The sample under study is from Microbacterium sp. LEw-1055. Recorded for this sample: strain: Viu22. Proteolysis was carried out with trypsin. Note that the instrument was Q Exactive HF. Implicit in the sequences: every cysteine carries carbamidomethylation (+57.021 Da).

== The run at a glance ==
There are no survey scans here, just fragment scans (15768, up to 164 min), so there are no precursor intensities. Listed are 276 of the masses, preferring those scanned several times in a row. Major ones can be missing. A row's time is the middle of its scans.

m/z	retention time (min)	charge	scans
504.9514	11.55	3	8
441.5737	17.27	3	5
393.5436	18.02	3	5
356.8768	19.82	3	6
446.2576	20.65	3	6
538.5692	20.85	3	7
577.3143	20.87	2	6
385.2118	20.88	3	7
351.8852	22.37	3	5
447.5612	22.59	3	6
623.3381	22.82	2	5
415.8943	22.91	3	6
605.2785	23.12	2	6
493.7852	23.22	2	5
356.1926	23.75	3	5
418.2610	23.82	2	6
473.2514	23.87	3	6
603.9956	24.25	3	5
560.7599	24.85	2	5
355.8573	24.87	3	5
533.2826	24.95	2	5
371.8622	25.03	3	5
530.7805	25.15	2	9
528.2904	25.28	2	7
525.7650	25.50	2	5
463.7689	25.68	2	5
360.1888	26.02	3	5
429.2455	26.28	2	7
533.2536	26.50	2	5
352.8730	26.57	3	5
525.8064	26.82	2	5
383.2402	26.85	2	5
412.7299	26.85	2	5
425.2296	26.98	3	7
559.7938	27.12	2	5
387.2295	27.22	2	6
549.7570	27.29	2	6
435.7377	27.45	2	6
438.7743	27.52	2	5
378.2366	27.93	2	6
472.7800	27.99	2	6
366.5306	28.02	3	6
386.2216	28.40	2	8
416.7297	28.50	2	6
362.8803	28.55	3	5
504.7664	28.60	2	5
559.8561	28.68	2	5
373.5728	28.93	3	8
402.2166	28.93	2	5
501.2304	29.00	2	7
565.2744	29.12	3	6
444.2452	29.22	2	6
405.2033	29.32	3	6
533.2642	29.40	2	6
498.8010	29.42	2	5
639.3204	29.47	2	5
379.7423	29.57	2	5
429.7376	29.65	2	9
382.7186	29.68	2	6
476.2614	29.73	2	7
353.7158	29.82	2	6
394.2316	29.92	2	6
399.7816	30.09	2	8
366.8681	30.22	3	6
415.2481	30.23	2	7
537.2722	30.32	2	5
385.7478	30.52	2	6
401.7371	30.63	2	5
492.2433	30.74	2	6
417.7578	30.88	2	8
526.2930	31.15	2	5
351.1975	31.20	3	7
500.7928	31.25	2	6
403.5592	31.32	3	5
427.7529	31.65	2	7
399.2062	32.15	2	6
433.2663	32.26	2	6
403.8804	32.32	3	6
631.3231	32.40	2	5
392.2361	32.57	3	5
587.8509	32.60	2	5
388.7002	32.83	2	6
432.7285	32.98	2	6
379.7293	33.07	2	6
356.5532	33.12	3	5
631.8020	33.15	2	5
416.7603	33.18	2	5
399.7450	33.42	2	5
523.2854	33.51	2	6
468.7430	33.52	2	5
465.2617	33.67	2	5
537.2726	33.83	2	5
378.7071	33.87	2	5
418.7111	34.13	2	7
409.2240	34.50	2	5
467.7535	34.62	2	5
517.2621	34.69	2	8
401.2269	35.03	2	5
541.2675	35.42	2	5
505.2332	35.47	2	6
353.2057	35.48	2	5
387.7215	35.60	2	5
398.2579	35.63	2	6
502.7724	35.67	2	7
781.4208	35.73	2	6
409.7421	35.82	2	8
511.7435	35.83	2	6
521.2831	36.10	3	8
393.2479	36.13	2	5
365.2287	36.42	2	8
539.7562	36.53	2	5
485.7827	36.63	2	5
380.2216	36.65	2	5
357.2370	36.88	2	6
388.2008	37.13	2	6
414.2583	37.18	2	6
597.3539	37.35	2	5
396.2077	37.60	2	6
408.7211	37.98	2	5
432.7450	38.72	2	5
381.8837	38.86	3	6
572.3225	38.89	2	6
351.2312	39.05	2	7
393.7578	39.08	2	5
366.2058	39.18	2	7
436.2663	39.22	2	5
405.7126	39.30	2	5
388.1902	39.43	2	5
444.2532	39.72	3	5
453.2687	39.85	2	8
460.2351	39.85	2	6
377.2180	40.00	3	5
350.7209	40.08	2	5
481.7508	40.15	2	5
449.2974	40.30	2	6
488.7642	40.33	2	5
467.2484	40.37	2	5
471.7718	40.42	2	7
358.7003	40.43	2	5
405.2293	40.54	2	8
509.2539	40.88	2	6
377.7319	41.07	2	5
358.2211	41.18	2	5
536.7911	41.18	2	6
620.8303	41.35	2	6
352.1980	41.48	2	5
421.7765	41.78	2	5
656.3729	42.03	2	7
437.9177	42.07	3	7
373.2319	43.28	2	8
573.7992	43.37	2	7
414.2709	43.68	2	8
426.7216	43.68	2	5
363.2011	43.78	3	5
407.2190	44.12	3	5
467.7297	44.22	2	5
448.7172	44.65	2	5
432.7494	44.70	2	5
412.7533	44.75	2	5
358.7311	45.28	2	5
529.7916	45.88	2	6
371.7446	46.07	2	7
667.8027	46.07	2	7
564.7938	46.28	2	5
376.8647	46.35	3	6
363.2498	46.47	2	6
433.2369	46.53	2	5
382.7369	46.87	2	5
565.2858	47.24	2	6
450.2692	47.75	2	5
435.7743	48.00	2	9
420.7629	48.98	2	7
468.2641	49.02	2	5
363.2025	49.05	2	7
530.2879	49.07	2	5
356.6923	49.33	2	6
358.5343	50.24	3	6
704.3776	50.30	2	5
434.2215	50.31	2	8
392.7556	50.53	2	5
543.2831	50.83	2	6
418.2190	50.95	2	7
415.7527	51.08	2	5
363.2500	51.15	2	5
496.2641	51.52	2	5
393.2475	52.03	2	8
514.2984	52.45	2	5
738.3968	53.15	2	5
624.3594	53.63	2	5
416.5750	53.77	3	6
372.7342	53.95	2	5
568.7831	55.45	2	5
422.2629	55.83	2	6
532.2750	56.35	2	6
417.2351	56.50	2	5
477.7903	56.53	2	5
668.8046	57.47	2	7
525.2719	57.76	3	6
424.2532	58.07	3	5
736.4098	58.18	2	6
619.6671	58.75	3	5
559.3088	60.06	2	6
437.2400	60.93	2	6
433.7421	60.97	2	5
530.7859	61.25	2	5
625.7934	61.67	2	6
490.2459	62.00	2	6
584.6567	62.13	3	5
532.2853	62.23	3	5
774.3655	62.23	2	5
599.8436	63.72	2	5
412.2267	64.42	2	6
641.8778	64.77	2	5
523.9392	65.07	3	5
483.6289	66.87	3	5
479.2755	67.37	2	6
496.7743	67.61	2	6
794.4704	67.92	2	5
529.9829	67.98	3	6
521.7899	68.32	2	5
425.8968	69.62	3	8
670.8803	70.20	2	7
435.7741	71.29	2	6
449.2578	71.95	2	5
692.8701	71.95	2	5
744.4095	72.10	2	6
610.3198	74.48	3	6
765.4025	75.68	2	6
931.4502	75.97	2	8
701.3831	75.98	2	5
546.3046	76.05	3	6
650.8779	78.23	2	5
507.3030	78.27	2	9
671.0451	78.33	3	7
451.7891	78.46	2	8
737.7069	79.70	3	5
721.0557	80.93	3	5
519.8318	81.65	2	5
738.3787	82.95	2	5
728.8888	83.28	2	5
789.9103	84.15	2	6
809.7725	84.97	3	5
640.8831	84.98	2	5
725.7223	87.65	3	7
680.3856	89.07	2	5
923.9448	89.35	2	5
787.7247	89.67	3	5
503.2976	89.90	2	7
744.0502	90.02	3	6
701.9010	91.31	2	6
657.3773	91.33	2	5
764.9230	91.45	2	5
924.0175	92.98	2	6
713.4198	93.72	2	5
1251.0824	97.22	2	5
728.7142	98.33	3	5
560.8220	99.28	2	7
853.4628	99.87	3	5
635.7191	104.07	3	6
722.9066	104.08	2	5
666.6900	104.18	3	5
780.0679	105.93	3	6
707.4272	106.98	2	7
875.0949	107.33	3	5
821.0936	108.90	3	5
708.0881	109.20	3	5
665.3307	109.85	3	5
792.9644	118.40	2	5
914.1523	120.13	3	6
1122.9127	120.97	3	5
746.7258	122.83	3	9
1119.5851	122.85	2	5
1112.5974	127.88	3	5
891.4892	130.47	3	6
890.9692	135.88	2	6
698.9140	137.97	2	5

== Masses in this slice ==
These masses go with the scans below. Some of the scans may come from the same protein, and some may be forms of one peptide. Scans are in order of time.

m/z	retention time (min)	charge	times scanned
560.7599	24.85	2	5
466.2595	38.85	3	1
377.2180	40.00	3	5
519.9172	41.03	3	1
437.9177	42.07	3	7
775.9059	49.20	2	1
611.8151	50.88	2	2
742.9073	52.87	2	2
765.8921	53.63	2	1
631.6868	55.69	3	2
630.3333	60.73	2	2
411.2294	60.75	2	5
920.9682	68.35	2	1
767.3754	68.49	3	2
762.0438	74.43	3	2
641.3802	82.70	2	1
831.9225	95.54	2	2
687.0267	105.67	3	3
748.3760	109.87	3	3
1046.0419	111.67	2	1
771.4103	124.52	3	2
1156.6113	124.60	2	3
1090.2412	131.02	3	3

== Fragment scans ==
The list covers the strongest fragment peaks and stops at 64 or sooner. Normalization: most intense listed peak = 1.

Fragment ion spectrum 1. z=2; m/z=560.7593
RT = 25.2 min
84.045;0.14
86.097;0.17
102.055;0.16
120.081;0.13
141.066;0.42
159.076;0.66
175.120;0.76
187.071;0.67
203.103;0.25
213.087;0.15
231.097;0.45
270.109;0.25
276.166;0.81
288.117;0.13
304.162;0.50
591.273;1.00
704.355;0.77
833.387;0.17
Assignments: E-H2O immonium = 84.045, L/I immonium = 86.097, E immonium = 102.055, a(2) = 159.076, y(1) = 175.120, b(2) = 187.071, int(ET-CO) = 203.103, int(ET-H2O) = 213.087, int(ET) = 231.097, b(3)-H2O = 270.109, b(3) = 288.117, y(2) = 304.162, y(5) = 591.273, y(6) = 704.355, y(7) = 833.387
Peptide call: GETELSAEER
P(correct): 99%
Protein: DNA-directed RNA polymerase subunit beta (rpoB, A0A4Y3QKB9, Microbacterium testaceum)

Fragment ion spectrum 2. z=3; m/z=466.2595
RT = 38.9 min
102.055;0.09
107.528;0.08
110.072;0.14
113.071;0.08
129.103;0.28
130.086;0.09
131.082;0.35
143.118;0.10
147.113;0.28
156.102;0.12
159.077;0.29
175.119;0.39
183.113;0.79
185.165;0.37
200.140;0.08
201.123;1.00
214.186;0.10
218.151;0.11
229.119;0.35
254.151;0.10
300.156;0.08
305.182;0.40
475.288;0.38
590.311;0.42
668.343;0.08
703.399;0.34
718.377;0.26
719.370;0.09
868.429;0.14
Assignments: no assignments
Peptide call: unknown

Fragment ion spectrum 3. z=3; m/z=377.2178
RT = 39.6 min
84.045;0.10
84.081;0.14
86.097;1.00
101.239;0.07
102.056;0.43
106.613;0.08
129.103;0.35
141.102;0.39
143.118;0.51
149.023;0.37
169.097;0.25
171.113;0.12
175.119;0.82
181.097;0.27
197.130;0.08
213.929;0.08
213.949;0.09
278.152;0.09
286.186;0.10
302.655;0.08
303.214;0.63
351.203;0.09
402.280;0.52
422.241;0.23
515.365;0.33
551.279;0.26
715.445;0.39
Assignments: no assignments
Peptide call: unassigned

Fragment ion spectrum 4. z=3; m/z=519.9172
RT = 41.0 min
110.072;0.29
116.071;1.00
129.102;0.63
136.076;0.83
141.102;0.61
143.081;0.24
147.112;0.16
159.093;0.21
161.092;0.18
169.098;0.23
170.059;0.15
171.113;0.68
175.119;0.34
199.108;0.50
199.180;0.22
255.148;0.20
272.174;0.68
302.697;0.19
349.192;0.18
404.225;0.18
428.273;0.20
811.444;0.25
Assignments: no assignments
Peptide call: unidentified

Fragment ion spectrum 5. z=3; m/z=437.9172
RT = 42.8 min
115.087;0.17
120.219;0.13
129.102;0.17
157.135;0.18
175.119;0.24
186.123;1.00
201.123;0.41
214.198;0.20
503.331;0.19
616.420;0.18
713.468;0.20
Assignments: y(1) = 175.119, a(2) = 186.123, int(IS) = 201.123, y(4) = 503.331, y(5) = 616.420, y(6) = 713.468
Peptide call: NVAAGADPISLKR
P(correct): 90%
Protein: a variant or close relative of Chaperonin GroEL (groEL, A0A147FBV7, Microbacterium testaceum)

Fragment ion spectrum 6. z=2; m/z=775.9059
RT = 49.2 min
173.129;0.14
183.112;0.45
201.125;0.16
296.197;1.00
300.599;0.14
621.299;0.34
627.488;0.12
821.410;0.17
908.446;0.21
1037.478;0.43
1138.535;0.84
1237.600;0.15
Assignments: a(2) = 173.129, b(2)-H2O = 183.112, b(2) = 201.125, b(3)-H2O = 296.197, y(7) = 621.299, y(9) = 821.410, y(10) = 908.446, y(11) = 1037.478, y(12) = 1138.535, y(13) = 1237.600
Peptide call: VTLVTESTVSSGASGR
P(correct): 90%

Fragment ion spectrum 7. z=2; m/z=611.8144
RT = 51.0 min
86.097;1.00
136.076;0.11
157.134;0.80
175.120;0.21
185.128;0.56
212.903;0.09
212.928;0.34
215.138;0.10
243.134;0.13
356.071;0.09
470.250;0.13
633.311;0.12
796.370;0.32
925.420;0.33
Assignments: L/I immonium = 86.097, Y immonium = 136.076, a(2) = 157.134, y(1) = 175.120, b(2) = 185.128, int(LE-CO) = 215.138, int(LE) = 243.134, y(4) = 470.250, y(5) = 633.311, y(6) = 796.370, y(7) = 925.420
Peptide call: ALLEYYSAHR
P(correct): 99%

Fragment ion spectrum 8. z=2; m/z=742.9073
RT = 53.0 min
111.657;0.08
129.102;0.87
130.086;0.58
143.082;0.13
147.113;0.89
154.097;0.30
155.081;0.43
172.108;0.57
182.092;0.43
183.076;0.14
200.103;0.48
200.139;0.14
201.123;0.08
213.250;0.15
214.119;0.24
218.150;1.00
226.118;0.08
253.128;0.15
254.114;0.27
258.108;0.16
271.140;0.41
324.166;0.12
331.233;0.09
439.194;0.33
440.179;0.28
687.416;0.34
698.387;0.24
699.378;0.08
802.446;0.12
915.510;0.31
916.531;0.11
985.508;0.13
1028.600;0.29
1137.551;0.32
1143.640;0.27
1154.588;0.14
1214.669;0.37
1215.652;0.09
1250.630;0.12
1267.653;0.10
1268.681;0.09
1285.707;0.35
Assignments: y(1)-H2O = 129.102, y(1)-NH3 = 130.086, int(AA) = 143.082, y(1) = 147.113, a(2) = 172.108, b(2)-H2O = 182.092, b(2)-NH3 = 183.076, b(2) = 200.103, y(2)-H2O = 200.139, y(2)-NH3 = 201.123, int(AAA) = 214.119, y(2) = 218.150, b(3)-H2O = 253.128, b(3)-NH3 = 254.114, int(AAD) = 258.108, b(3) = 271.140, b(4)-H2O = 324.166, y(3) = 331.233, b(5)-H2O = 439.194, b(5)-NH3 = 440.179, y(6) = 687.416, y(7) = 802.446, y(8) = 915.510, y(9) = 1028.600, b(11)-NH3 = 1137.551, y(10) = 1143.640, b(11) = 1154.588, y(11) = 1214.669, b(12)-NH3 = 1250.630, b(12) = 1267.653, y(12)-NH3 = 1268.681, y(12) = 1285.707
Peptide call: QAAADLIDREAIAK
P(correct): 99%

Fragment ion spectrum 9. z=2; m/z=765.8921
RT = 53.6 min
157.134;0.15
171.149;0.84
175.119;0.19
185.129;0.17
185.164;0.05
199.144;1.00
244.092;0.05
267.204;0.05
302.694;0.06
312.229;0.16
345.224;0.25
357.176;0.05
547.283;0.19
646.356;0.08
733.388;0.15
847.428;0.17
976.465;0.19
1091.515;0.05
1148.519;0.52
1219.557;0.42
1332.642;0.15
Assignments: int(IA-CO) = 157.134, a(2) = 171.149, y(1) = 175.119, int(IA) = 185.129, b(2) = 199.144, int(EN) = 244.092, b(3) = 312.229, y(3) = 345.224, int(IAGD) = 357.176, y(5) = 547.283, y(6) = 646.356, y(7) = 733.388, y(8) = 847.428, y(9) = 976.465, y(11) = 1148.519, y(12) = 1219.557, y(13) = 1332.642
Peptide call: VVIAGDENSVSDAVR
P(correct): 99%

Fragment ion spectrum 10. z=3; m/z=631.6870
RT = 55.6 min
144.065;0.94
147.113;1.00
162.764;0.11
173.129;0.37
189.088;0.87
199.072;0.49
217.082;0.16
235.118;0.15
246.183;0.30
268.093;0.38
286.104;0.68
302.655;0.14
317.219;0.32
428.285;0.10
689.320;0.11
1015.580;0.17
Assignments: y(1) = 147.113, a(2) = 189.088, b(2)-H2O = 199.072, b(2) = 217.082, int(PH) = 235.118, y(2) = 246.183, b(3)-H2O = 286.104, y(3) = 317.219, int(SLKV) = 428.285, y(10) = 1015.580
Peptide call: DTSLKVPHGEQGTIIAVK
P(correct): 90%
Protein: DNA-directed RNA polymerase subunit beta (rpoB, A0A4Y3QKB9, Microbacterium testaceum)

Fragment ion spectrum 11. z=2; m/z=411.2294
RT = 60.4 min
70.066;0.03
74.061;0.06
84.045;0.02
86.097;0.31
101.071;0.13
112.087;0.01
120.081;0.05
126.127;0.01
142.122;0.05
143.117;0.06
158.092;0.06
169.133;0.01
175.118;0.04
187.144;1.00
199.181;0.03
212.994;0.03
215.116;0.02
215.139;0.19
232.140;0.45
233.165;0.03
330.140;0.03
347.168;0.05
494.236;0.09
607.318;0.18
Assignments: a(1) = 74.061, L/I immonium = 86.097, R-NH3 immonium = 112.087, F immonium = 120.081, y(1)-NH3 = 158.092, y(1) = 175.118, a(2) = 187.144, y(2)-NH3 = 215.116, b(2) = 215.139, y(2) = 232.140, y(3)-NH3 = 330.140, y(3) = 347.168, y(4) = 494.236, y(5) = 607.318
Peptide call: TLLFDGR
P(correct): 50%
Other candidates: TILFDGR (prob. 50%)
Protein: DNA-directed RNA polymerase subunit beta (rpoB, A0A4Y3QKB9, Microbacterium testaceum)

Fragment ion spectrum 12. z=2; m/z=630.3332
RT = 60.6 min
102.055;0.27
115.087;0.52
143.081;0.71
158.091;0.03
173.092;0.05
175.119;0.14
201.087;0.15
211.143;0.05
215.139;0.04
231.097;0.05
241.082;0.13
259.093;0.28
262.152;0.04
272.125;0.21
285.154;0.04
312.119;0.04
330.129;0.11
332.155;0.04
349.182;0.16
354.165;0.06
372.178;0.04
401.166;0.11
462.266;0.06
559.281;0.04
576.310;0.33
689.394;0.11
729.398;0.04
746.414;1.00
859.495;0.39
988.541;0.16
Assignments: E immonium = 102.055, a(2) = 115.087, b(2) = 143.081, y(1)-NH3 = 158.091, int(AE-CO) = 173.092, y(1) = 175.119, int(AE) = 201.087, int(EE-CO) = 231.097, int(EE-H2O) = 241.082, int(EE) = 259.093, y(2) = 262.152, b(3) = 272.125, int(GIN) = 285.154, int(AEE-H2O) = 312.119, int(AEE) = 330.129, y(3)-NH3 = 332.155, y(3) = 349.182, int(EEL-H2O) = 354.165, int(EEL) = 372.178, b(4) = 401.166, y(4) = 462.266, y(5)-NH3 = 559.281, y(5) = 576.310, y(6) = 689.394, y(7) = 746.414, y(8) = 859.495, y(9) = 988.541
Peptide call: AAEELGINISSR
P(correct): 99%
Protein: DNA-directed RNA polymerase subunit beta (rpoB, A0A4Y3QKB9, Microbacterium testaceum)

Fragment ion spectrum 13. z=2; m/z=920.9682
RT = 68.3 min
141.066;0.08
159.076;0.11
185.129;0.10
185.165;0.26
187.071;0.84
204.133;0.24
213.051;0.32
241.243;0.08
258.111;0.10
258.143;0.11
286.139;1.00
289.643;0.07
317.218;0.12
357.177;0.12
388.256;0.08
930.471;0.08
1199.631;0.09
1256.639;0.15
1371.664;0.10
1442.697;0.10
Assignments: a(2) = 159.076, int(IA) = 185.129, b(2) = 187.071, y(2) = 204.133, a(3) = 258.143, b(3) = 286.139, y(3) = 317.218, int(IADG) = 357.177, y(4) = 388.256, y(9) = 930.471, y(12) = 1199.631, y(13) = 1256.639, y(14) = 1371.664, y(15) = 1442.697
Peptide call: GEVIADGPATENGELALGK
P(correct): 99%
Protein: DNA-directed RNA polymerase subunit beta (rpoB, A0A4Y3QKB9, Microbacterium testaceum)

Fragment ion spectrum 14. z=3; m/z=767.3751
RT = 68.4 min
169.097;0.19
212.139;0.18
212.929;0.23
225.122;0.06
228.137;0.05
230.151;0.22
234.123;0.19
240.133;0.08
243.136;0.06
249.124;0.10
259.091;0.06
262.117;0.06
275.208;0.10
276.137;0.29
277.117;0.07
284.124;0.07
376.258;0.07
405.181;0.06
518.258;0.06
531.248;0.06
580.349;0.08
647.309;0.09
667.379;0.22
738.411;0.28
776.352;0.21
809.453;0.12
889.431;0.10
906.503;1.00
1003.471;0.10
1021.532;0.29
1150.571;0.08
Assignments: int(PA) = 169.097, b(2)-CH4SO = 212.139, int(EL-H2O) = 225.122, int(LN) = 228.137, int(TK) = 230.151, int(NF-CO) = 234.123, int(PAA) = 240.133, int(EL) = 243.136, int(FT) = 249.124, int(EE) = 259.091, int(NF) = 262.117, y(2) = 275.208, b(2) = 276.137, int(FE) = 277.117, int(DPA) = 284.124, y(3) = 376.258, b(3) = 405.181, b(4) = 518.258, y(5) = 580.349, b(5) = 647.309, y(6) = 667.379, y(7) = 738.411, b(6) = 776.352, y(8) = 809.453, b(7) = 889.431, y(9) = 906.503, b(8) = 1003.471, y(10) = 1021.532, y(11) = 1150.571
Peptide call: M(ox)KELEELNFEDPAASGFTKK
P(correct): 99%

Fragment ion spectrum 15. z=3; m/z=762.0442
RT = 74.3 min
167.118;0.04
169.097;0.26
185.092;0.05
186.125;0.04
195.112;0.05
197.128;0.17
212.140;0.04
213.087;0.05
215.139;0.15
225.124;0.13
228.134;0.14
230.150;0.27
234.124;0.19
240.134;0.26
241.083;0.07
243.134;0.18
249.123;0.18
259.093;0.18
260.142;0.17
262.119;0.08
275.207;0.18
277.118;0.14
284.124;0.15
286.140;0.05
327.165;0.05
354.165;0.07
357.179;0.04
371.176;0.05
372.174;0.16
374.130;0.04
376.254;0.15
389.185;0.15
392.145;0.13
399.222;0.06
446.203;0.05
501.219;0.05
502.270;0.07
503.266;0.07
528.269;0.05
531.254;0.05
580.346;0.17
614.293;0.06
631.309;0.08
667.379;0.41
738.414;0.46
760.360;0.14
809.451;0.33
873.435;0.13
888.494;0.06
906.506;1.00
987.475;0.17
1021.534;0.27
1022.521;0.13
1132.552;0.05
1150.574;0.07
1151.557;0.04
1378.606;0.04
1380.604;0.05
Against scan 14, the neutral mass is about 15.99 Da lighter. The peaks in common include that scan's y(3), y(5), y(6), y(7), y(8), y(9), y(10) and y(11). Shifted by that mass: scan 14's b(2) to 260.142, b(3) to 389.185, b(4) to 502.270, b(5) to 631.309, b(6) to 760.360.
Assignments: int(PA) = 169.097, int(DP-CO) = 185.092, int(TK-H2O) = 212.140, int(DP) = 213.087, int(EL-CO) = 215.139, int(EL-H2O) = 225.124, int(LN) = 228.134, int(TK) = 230.150, int(NF-CO) = 234.124, int(PAA) = 240.134, int(EE-H2O) = 241.083, int(EL) = 243.134, int(FT) = 249.123, int(EE) = 259.093, b(2) = 260.142, int(NF) = 262.119, y(2) = 275.207, int(FE) = 277.118, int(DPA) = 284.124, int(PAAS) = 327.165, int(ELN) = 357.179, b(3)-H2O = 371.176, b(6)-NH3^2 = 372.174, y(3) = 376.254, b(3) = 389.185, int(FED) = 392.145, int(ELEE) = 501.219, b(4) = 502.270, int(PAASGF) = 531.254, y(5) = 580.346, b(5)-NH3 = 614.293, b(5) = 631.309, y(6) = 667.379, y(7) = 738.414, b(6) = 760.360, y(8) = 809.451, b(7) = 873.435, y(9)-H2O = 888.494, y(9) = 906.506, b(8) = 987.475, y(10) = 1021.534, y(11)-H2O = 1132.552, y(11) = 1150.574, b(11) = 1378.606
Peptide call: MKELEELNFEDPAASGFTKK
P(correct): 99%

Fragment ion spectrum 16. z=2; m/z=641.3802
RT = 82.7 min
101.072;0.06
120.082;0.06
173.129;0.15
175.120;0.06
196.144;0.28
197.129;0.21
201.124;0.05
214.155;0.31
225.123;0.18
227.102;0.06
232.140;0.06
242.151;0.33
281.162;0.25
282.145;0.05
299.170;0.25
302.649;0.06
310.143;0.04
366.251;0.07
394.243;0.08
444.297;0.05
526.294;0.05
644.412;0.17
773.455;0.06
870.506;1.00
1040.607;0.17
Assignments: a(1) = 101.072, int(TV-CO) = 173.129, y(1) = 175.120, int(TV) = 201.124, a(2) = 214.155, b(2)-NH3 = 225.123, int(PE) = 227.102, y(2) = 232.140, b(2) = 242.151, b(3)-H2O = 281.162, b(3)-NH3 = 282.145, b(3) = 299.170, b(4)-H2O = 394.243, y(4) = 444.297, y(6) = 644.412, y(7) = 773.455, y(8) = 870.506, y(10) = 1040.607
Peptide call: QLGLPETVVIGR
P(correct): 99%
Protein: Beta-ketoacyl-[acyl-carrier-protein] synthase III (fabH, A0A147EUZ4, Microbacterium testaceum)

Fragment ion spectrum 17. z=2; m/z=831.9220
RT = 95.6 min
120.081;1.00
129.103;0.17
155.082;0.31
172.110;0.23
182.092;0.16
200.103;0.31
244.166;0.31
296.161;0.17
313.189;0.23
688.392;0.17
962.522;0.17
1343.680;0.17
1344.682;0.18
Assignments: F immonium = 120.081, y(1)-H2O = 129.103, a(2) = 172.110, b(2)-H2O = 182.092, b(2) = 200.103, y(2) = 244.166, b(3)-NH3 = 296.161, b(3) = 313.189, y(8) = 962.522
Peptide call: QAIASDDPVVFFEPK
P(correct): 90%
Protein: 2-oxoisovalerate dehydrogenase subunit beta (MTE01_17370, A0A4Y3QL30, Microbacterium testaceum)

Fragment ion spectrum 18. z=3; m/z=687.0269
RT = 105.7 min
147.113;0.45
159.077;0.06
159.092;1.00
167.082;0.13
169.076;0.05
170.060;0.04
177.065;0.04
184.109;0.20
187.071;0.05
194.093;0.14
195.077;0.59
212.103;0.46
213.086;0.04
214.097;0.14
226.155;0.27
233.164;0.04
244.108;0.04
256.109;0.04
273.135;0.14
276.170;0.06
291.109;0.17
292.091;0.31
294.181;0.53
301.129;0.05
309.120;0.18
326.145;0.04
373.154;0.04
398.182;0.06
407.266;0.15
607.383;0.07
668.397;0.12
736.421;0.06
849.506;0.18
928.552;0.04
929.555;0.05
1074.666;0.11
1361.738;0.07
Assignments: y(1) = 147.113, int(GE-CO) = 159.077, W immonium = 159.092, a(2) = 184.109, int(GE) = 187.071, b(2)-H2O = 194.093, b(2)-NH3 = 195.077, b(2) = 212.103, int(PK) = 226.155, int(WG) = 244.108, int(NW-CO) = 273.135, y(2)-H2O = 276.170, y(2) = 294.181, int(NW) = 301.129, b(3)-NH3 = 309.120, b(3) = 326.145, int(WGE) = 373.154, int(PNW) = 398.182, y(3) = 407.266, y(5) = 607.383, int(PKLETV) = 668.397, y(6) = 736.421, y(7) = 849.506, y(9) = 1074.666
Peptide call: NPNWWGETPKLETVLFK
P(correct): 99%

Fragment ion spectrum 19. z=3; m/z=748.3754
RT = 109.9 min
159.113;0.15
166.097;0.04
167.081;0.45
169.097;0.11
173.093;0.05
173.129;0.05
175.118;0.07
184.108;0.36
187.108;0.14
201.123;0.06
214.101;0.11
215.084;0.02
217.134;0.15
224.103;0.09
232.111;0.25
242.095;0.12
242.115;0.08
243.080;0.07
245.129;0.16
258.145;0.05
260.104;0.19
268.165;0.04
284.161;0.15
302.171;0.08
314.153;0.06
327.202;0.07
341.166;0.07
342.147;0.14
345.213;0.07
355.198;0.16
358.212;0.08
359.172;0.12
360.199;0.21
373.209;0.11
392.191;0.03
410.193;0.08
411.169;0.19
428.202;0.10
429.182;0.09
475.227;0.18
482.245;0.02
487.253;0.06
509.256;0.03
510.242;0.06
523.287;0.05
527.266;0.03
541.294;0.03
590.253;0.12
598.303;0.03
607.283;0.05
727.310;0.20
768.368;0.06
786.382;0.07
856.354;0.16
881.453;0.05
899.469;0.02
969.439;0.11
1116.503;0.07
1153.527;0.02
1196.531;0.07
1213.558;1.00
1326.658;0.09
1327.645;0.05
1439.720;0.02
Assignments: int(VS-CO) = 159.113, int(VS-H2O) = 169.097, int(AT) = 173.093, int(SL-CO) = 173.129, y(1) = 175.118, int(VS) = 187.108, int(SL) = 201.123, int(PF-CO) = 217.134, a(2) = 232.111, b(2)-H2O = 242.095, b(2)-NH3 = 243.080, int(PF) = 245.129, int(SVA) = 258.145, b(2) = 260.104, int(TSL-H2O) = 284.161, int(TSL) = 302.171, b(3)-H2O = 341.166, b(3)-NH3 = 342.147, int(IPF) = 358.212, b(3) = 359.172, y(3) = 360.199, int(ATSL) = 373.209, b(4)-NH3 = 429.182, y(4) = 475.227, int(PFLE) = 487.253, b(5)-H2O = 527.266, y(5) = 590.253, b(6)-H2O = 598.303, y(10)^2 = 607.283, y(6) = 727.310, b(8)-H2O = 786.382, y(7) = 856.354, y(8) = 969.439, y(9) = 1116.503, y(10)-NH3 = 1196.531, y(10) = 1213.558, y(12) = 1439.720
Peptide call: QMVSVATSLIPFLEHDDANR
P(correct): 99%
Protein: DNA-directed RNA polymerase subunit beta (rpoB, A0A4Y3QKB9, Microbacterium testaceum)

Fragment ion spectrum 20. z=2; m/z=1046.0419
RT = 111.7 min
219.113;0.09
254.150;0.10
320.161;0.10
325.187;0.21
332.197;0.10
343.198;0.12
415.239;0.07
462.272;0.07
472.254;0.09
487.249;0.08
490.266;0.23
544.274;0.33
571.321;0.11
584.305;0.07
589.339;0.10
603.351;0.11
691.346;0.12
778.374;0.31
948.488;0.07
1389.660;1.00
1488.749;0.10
Assignments: int(AF) = 219.113, b(3)-H2O = 254.150, int(TAF) = 320.161, b(4)-H2O = 325.187, int(AFL) = 332.197, b(4) = 343.198, a(5) = 462.272, b(5)-H2O = 472.254, y(4) = 487.249, b(5) = 490.266, y(5) = 544.274, b(6) = 603.351, y(6) = 691.346, y(7) = 778.374, y(9) = 948.488, y(14) = 1389.660, y(15) = 1488.749
Peptide call: GITAFLVPGDATGLSFGPNEK
P(correct): 90%

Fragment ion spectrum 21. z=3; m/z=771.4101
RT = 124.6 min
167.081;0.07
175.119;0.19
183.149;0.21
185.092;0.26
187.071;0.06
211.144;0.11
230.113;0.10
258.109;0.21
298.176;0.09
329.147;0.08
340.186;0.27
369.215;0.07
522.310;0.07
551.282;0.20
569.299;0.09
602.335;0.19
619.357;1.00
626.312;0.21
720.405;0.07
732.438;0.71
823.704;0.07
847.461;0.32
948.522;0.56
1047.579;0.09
Assignments: int(PS-H2O) = 167.081, y(1) = 175.119, int(PL-CO) = 183.149, int(PS) = 185.092, int(AD) = 187.071, int(PL) = 211.144, b(3) = 230.113, int(AAD) = 258.109, int(PSL) = 298.176, int(AAAD) = 329.147, int(PLE) = 340.186, int(PSLA) = 369.215, y(4) = 522.310, b(6)-H2O = 551.282, b(6) = 569.299, y(5)-NH3 = 602.335, y(5) = 619.357, y(6) = 732.438, y(7) = 847.461, y(8) = 948.522, y(9) = 1047.579
Peptide call: GATPLEPSLAAADAVTDIPSFLR
P(correct): 90%

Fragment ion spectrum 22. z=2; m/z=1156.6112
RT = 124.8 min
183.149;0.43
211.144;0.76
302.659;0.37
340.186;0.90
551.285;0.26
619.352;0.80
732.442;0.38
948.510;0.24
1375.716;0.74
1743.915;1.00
The same neutral mass as scan 21, in a different charge state and at about the same time. Shared peaks include that scan's y(5), y(6) and y(8).
Assignments: int(PL-CO) = 183.149, int(PL) = 211.144, int(PLE) = 340.186, y(5) = 619.352, y(6) = 732.442, y(8) = 948.510, y(13) = 1375.716, y(17) = 1743.915
Peptide call: GATPLEPSLAAADAVTDIPSFLR
P(correct): 60%

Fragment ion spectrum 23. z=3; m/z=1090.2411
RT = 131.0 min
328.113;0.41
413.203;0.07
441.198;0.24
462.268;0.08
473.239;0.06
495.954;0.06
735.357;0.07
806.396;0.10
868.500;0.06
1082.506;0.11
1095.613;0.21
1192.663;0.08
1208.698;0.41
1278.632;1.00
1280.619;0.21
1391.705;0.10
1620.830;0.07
Assignments: int(PDD) = 328.113, int(LPDD) = 441.198, y(4) = 462.268, int(PVFE) = 473.239, y(7) = 735.357, y(8) = 806.396, b(7) = 868.500, y(10) = 1082.506, b(10) = 1095.613, b(11) = 1208.698, y(12) = 1278.632, y(13) = 1391.705, y(16) = 1620.830
Peptide call: QLLDRLEAGVLPDDIASALPVFEAGTDVSTR
P(correct): 90%

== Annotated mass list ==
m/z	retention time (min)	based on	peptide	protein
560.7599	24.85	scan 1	GETELSAEER	rpoB
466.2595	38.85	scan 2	unlabelled	-
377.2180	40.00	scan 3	unlabelled	-
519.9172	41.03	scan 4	unlabelled	-
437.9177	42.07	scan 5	NVAAGADPISLKR	a variant or close relative of groEL
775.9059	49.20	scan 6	VTLVTESTVSSGASGR	-
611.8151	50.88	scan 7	ALLEYYSAHR	-
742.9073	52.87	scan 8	QAAADLIDREAIAK	-
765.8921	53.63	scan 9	VVIAGDENSVSDAVR	-
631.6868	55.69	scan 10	DTSLKVPHGEQGTIIAVK	rpoB
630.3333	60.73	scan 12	AAEELGINISSR	rpoB
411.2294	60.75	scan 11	TLLFDGR (I or L uncertain)	rpoB
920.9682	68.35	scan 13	GEVIADGPATENGELALGK	rpoB
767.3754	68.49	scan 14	M(ox)KELEELNFEDPAASGFTKK	-
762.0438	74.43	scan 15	MKELEELNFEDPAASGFTKK	-
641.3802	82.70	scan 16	QLGLPETVVIGR	fabH
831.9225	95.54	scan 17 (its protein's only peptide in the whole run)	QAIASDDPVVFFEPK	2-oxoisovalerate dehydrogenase subunit beta (A0A4Y3QL30) (rests on one peptide)
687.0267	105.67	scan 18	NPNWWGETPKLETVLFK	-
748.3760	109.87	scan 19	QMVSVATSLIPFLEHDDANR	rpoB
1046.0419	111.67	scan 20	GITAFLVPGDATGLSFGPNEK	-
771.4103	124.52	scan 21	GATPLEPSLAAADAVTDIPSFLR	-
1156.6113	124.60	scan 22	GATPLEPSLAAADAVTDIPSFLR (uncertain)	-
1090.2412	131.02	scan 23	QLLDRLEAGVLPDDIASALPVFEAGTDVSTR	-

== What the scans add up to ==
- Scans 1, 10, 11, 12, 13 and 19: 6 peptides of DNA-directed RNA polymerase subunit beta (rpoB, A0A4Y3QKB9, Microbacterium testaceum). These scans cover residues 575-594, 689-707, 800-809, 824-841, 996-1002 and 1145-1156 of its 1165 residues.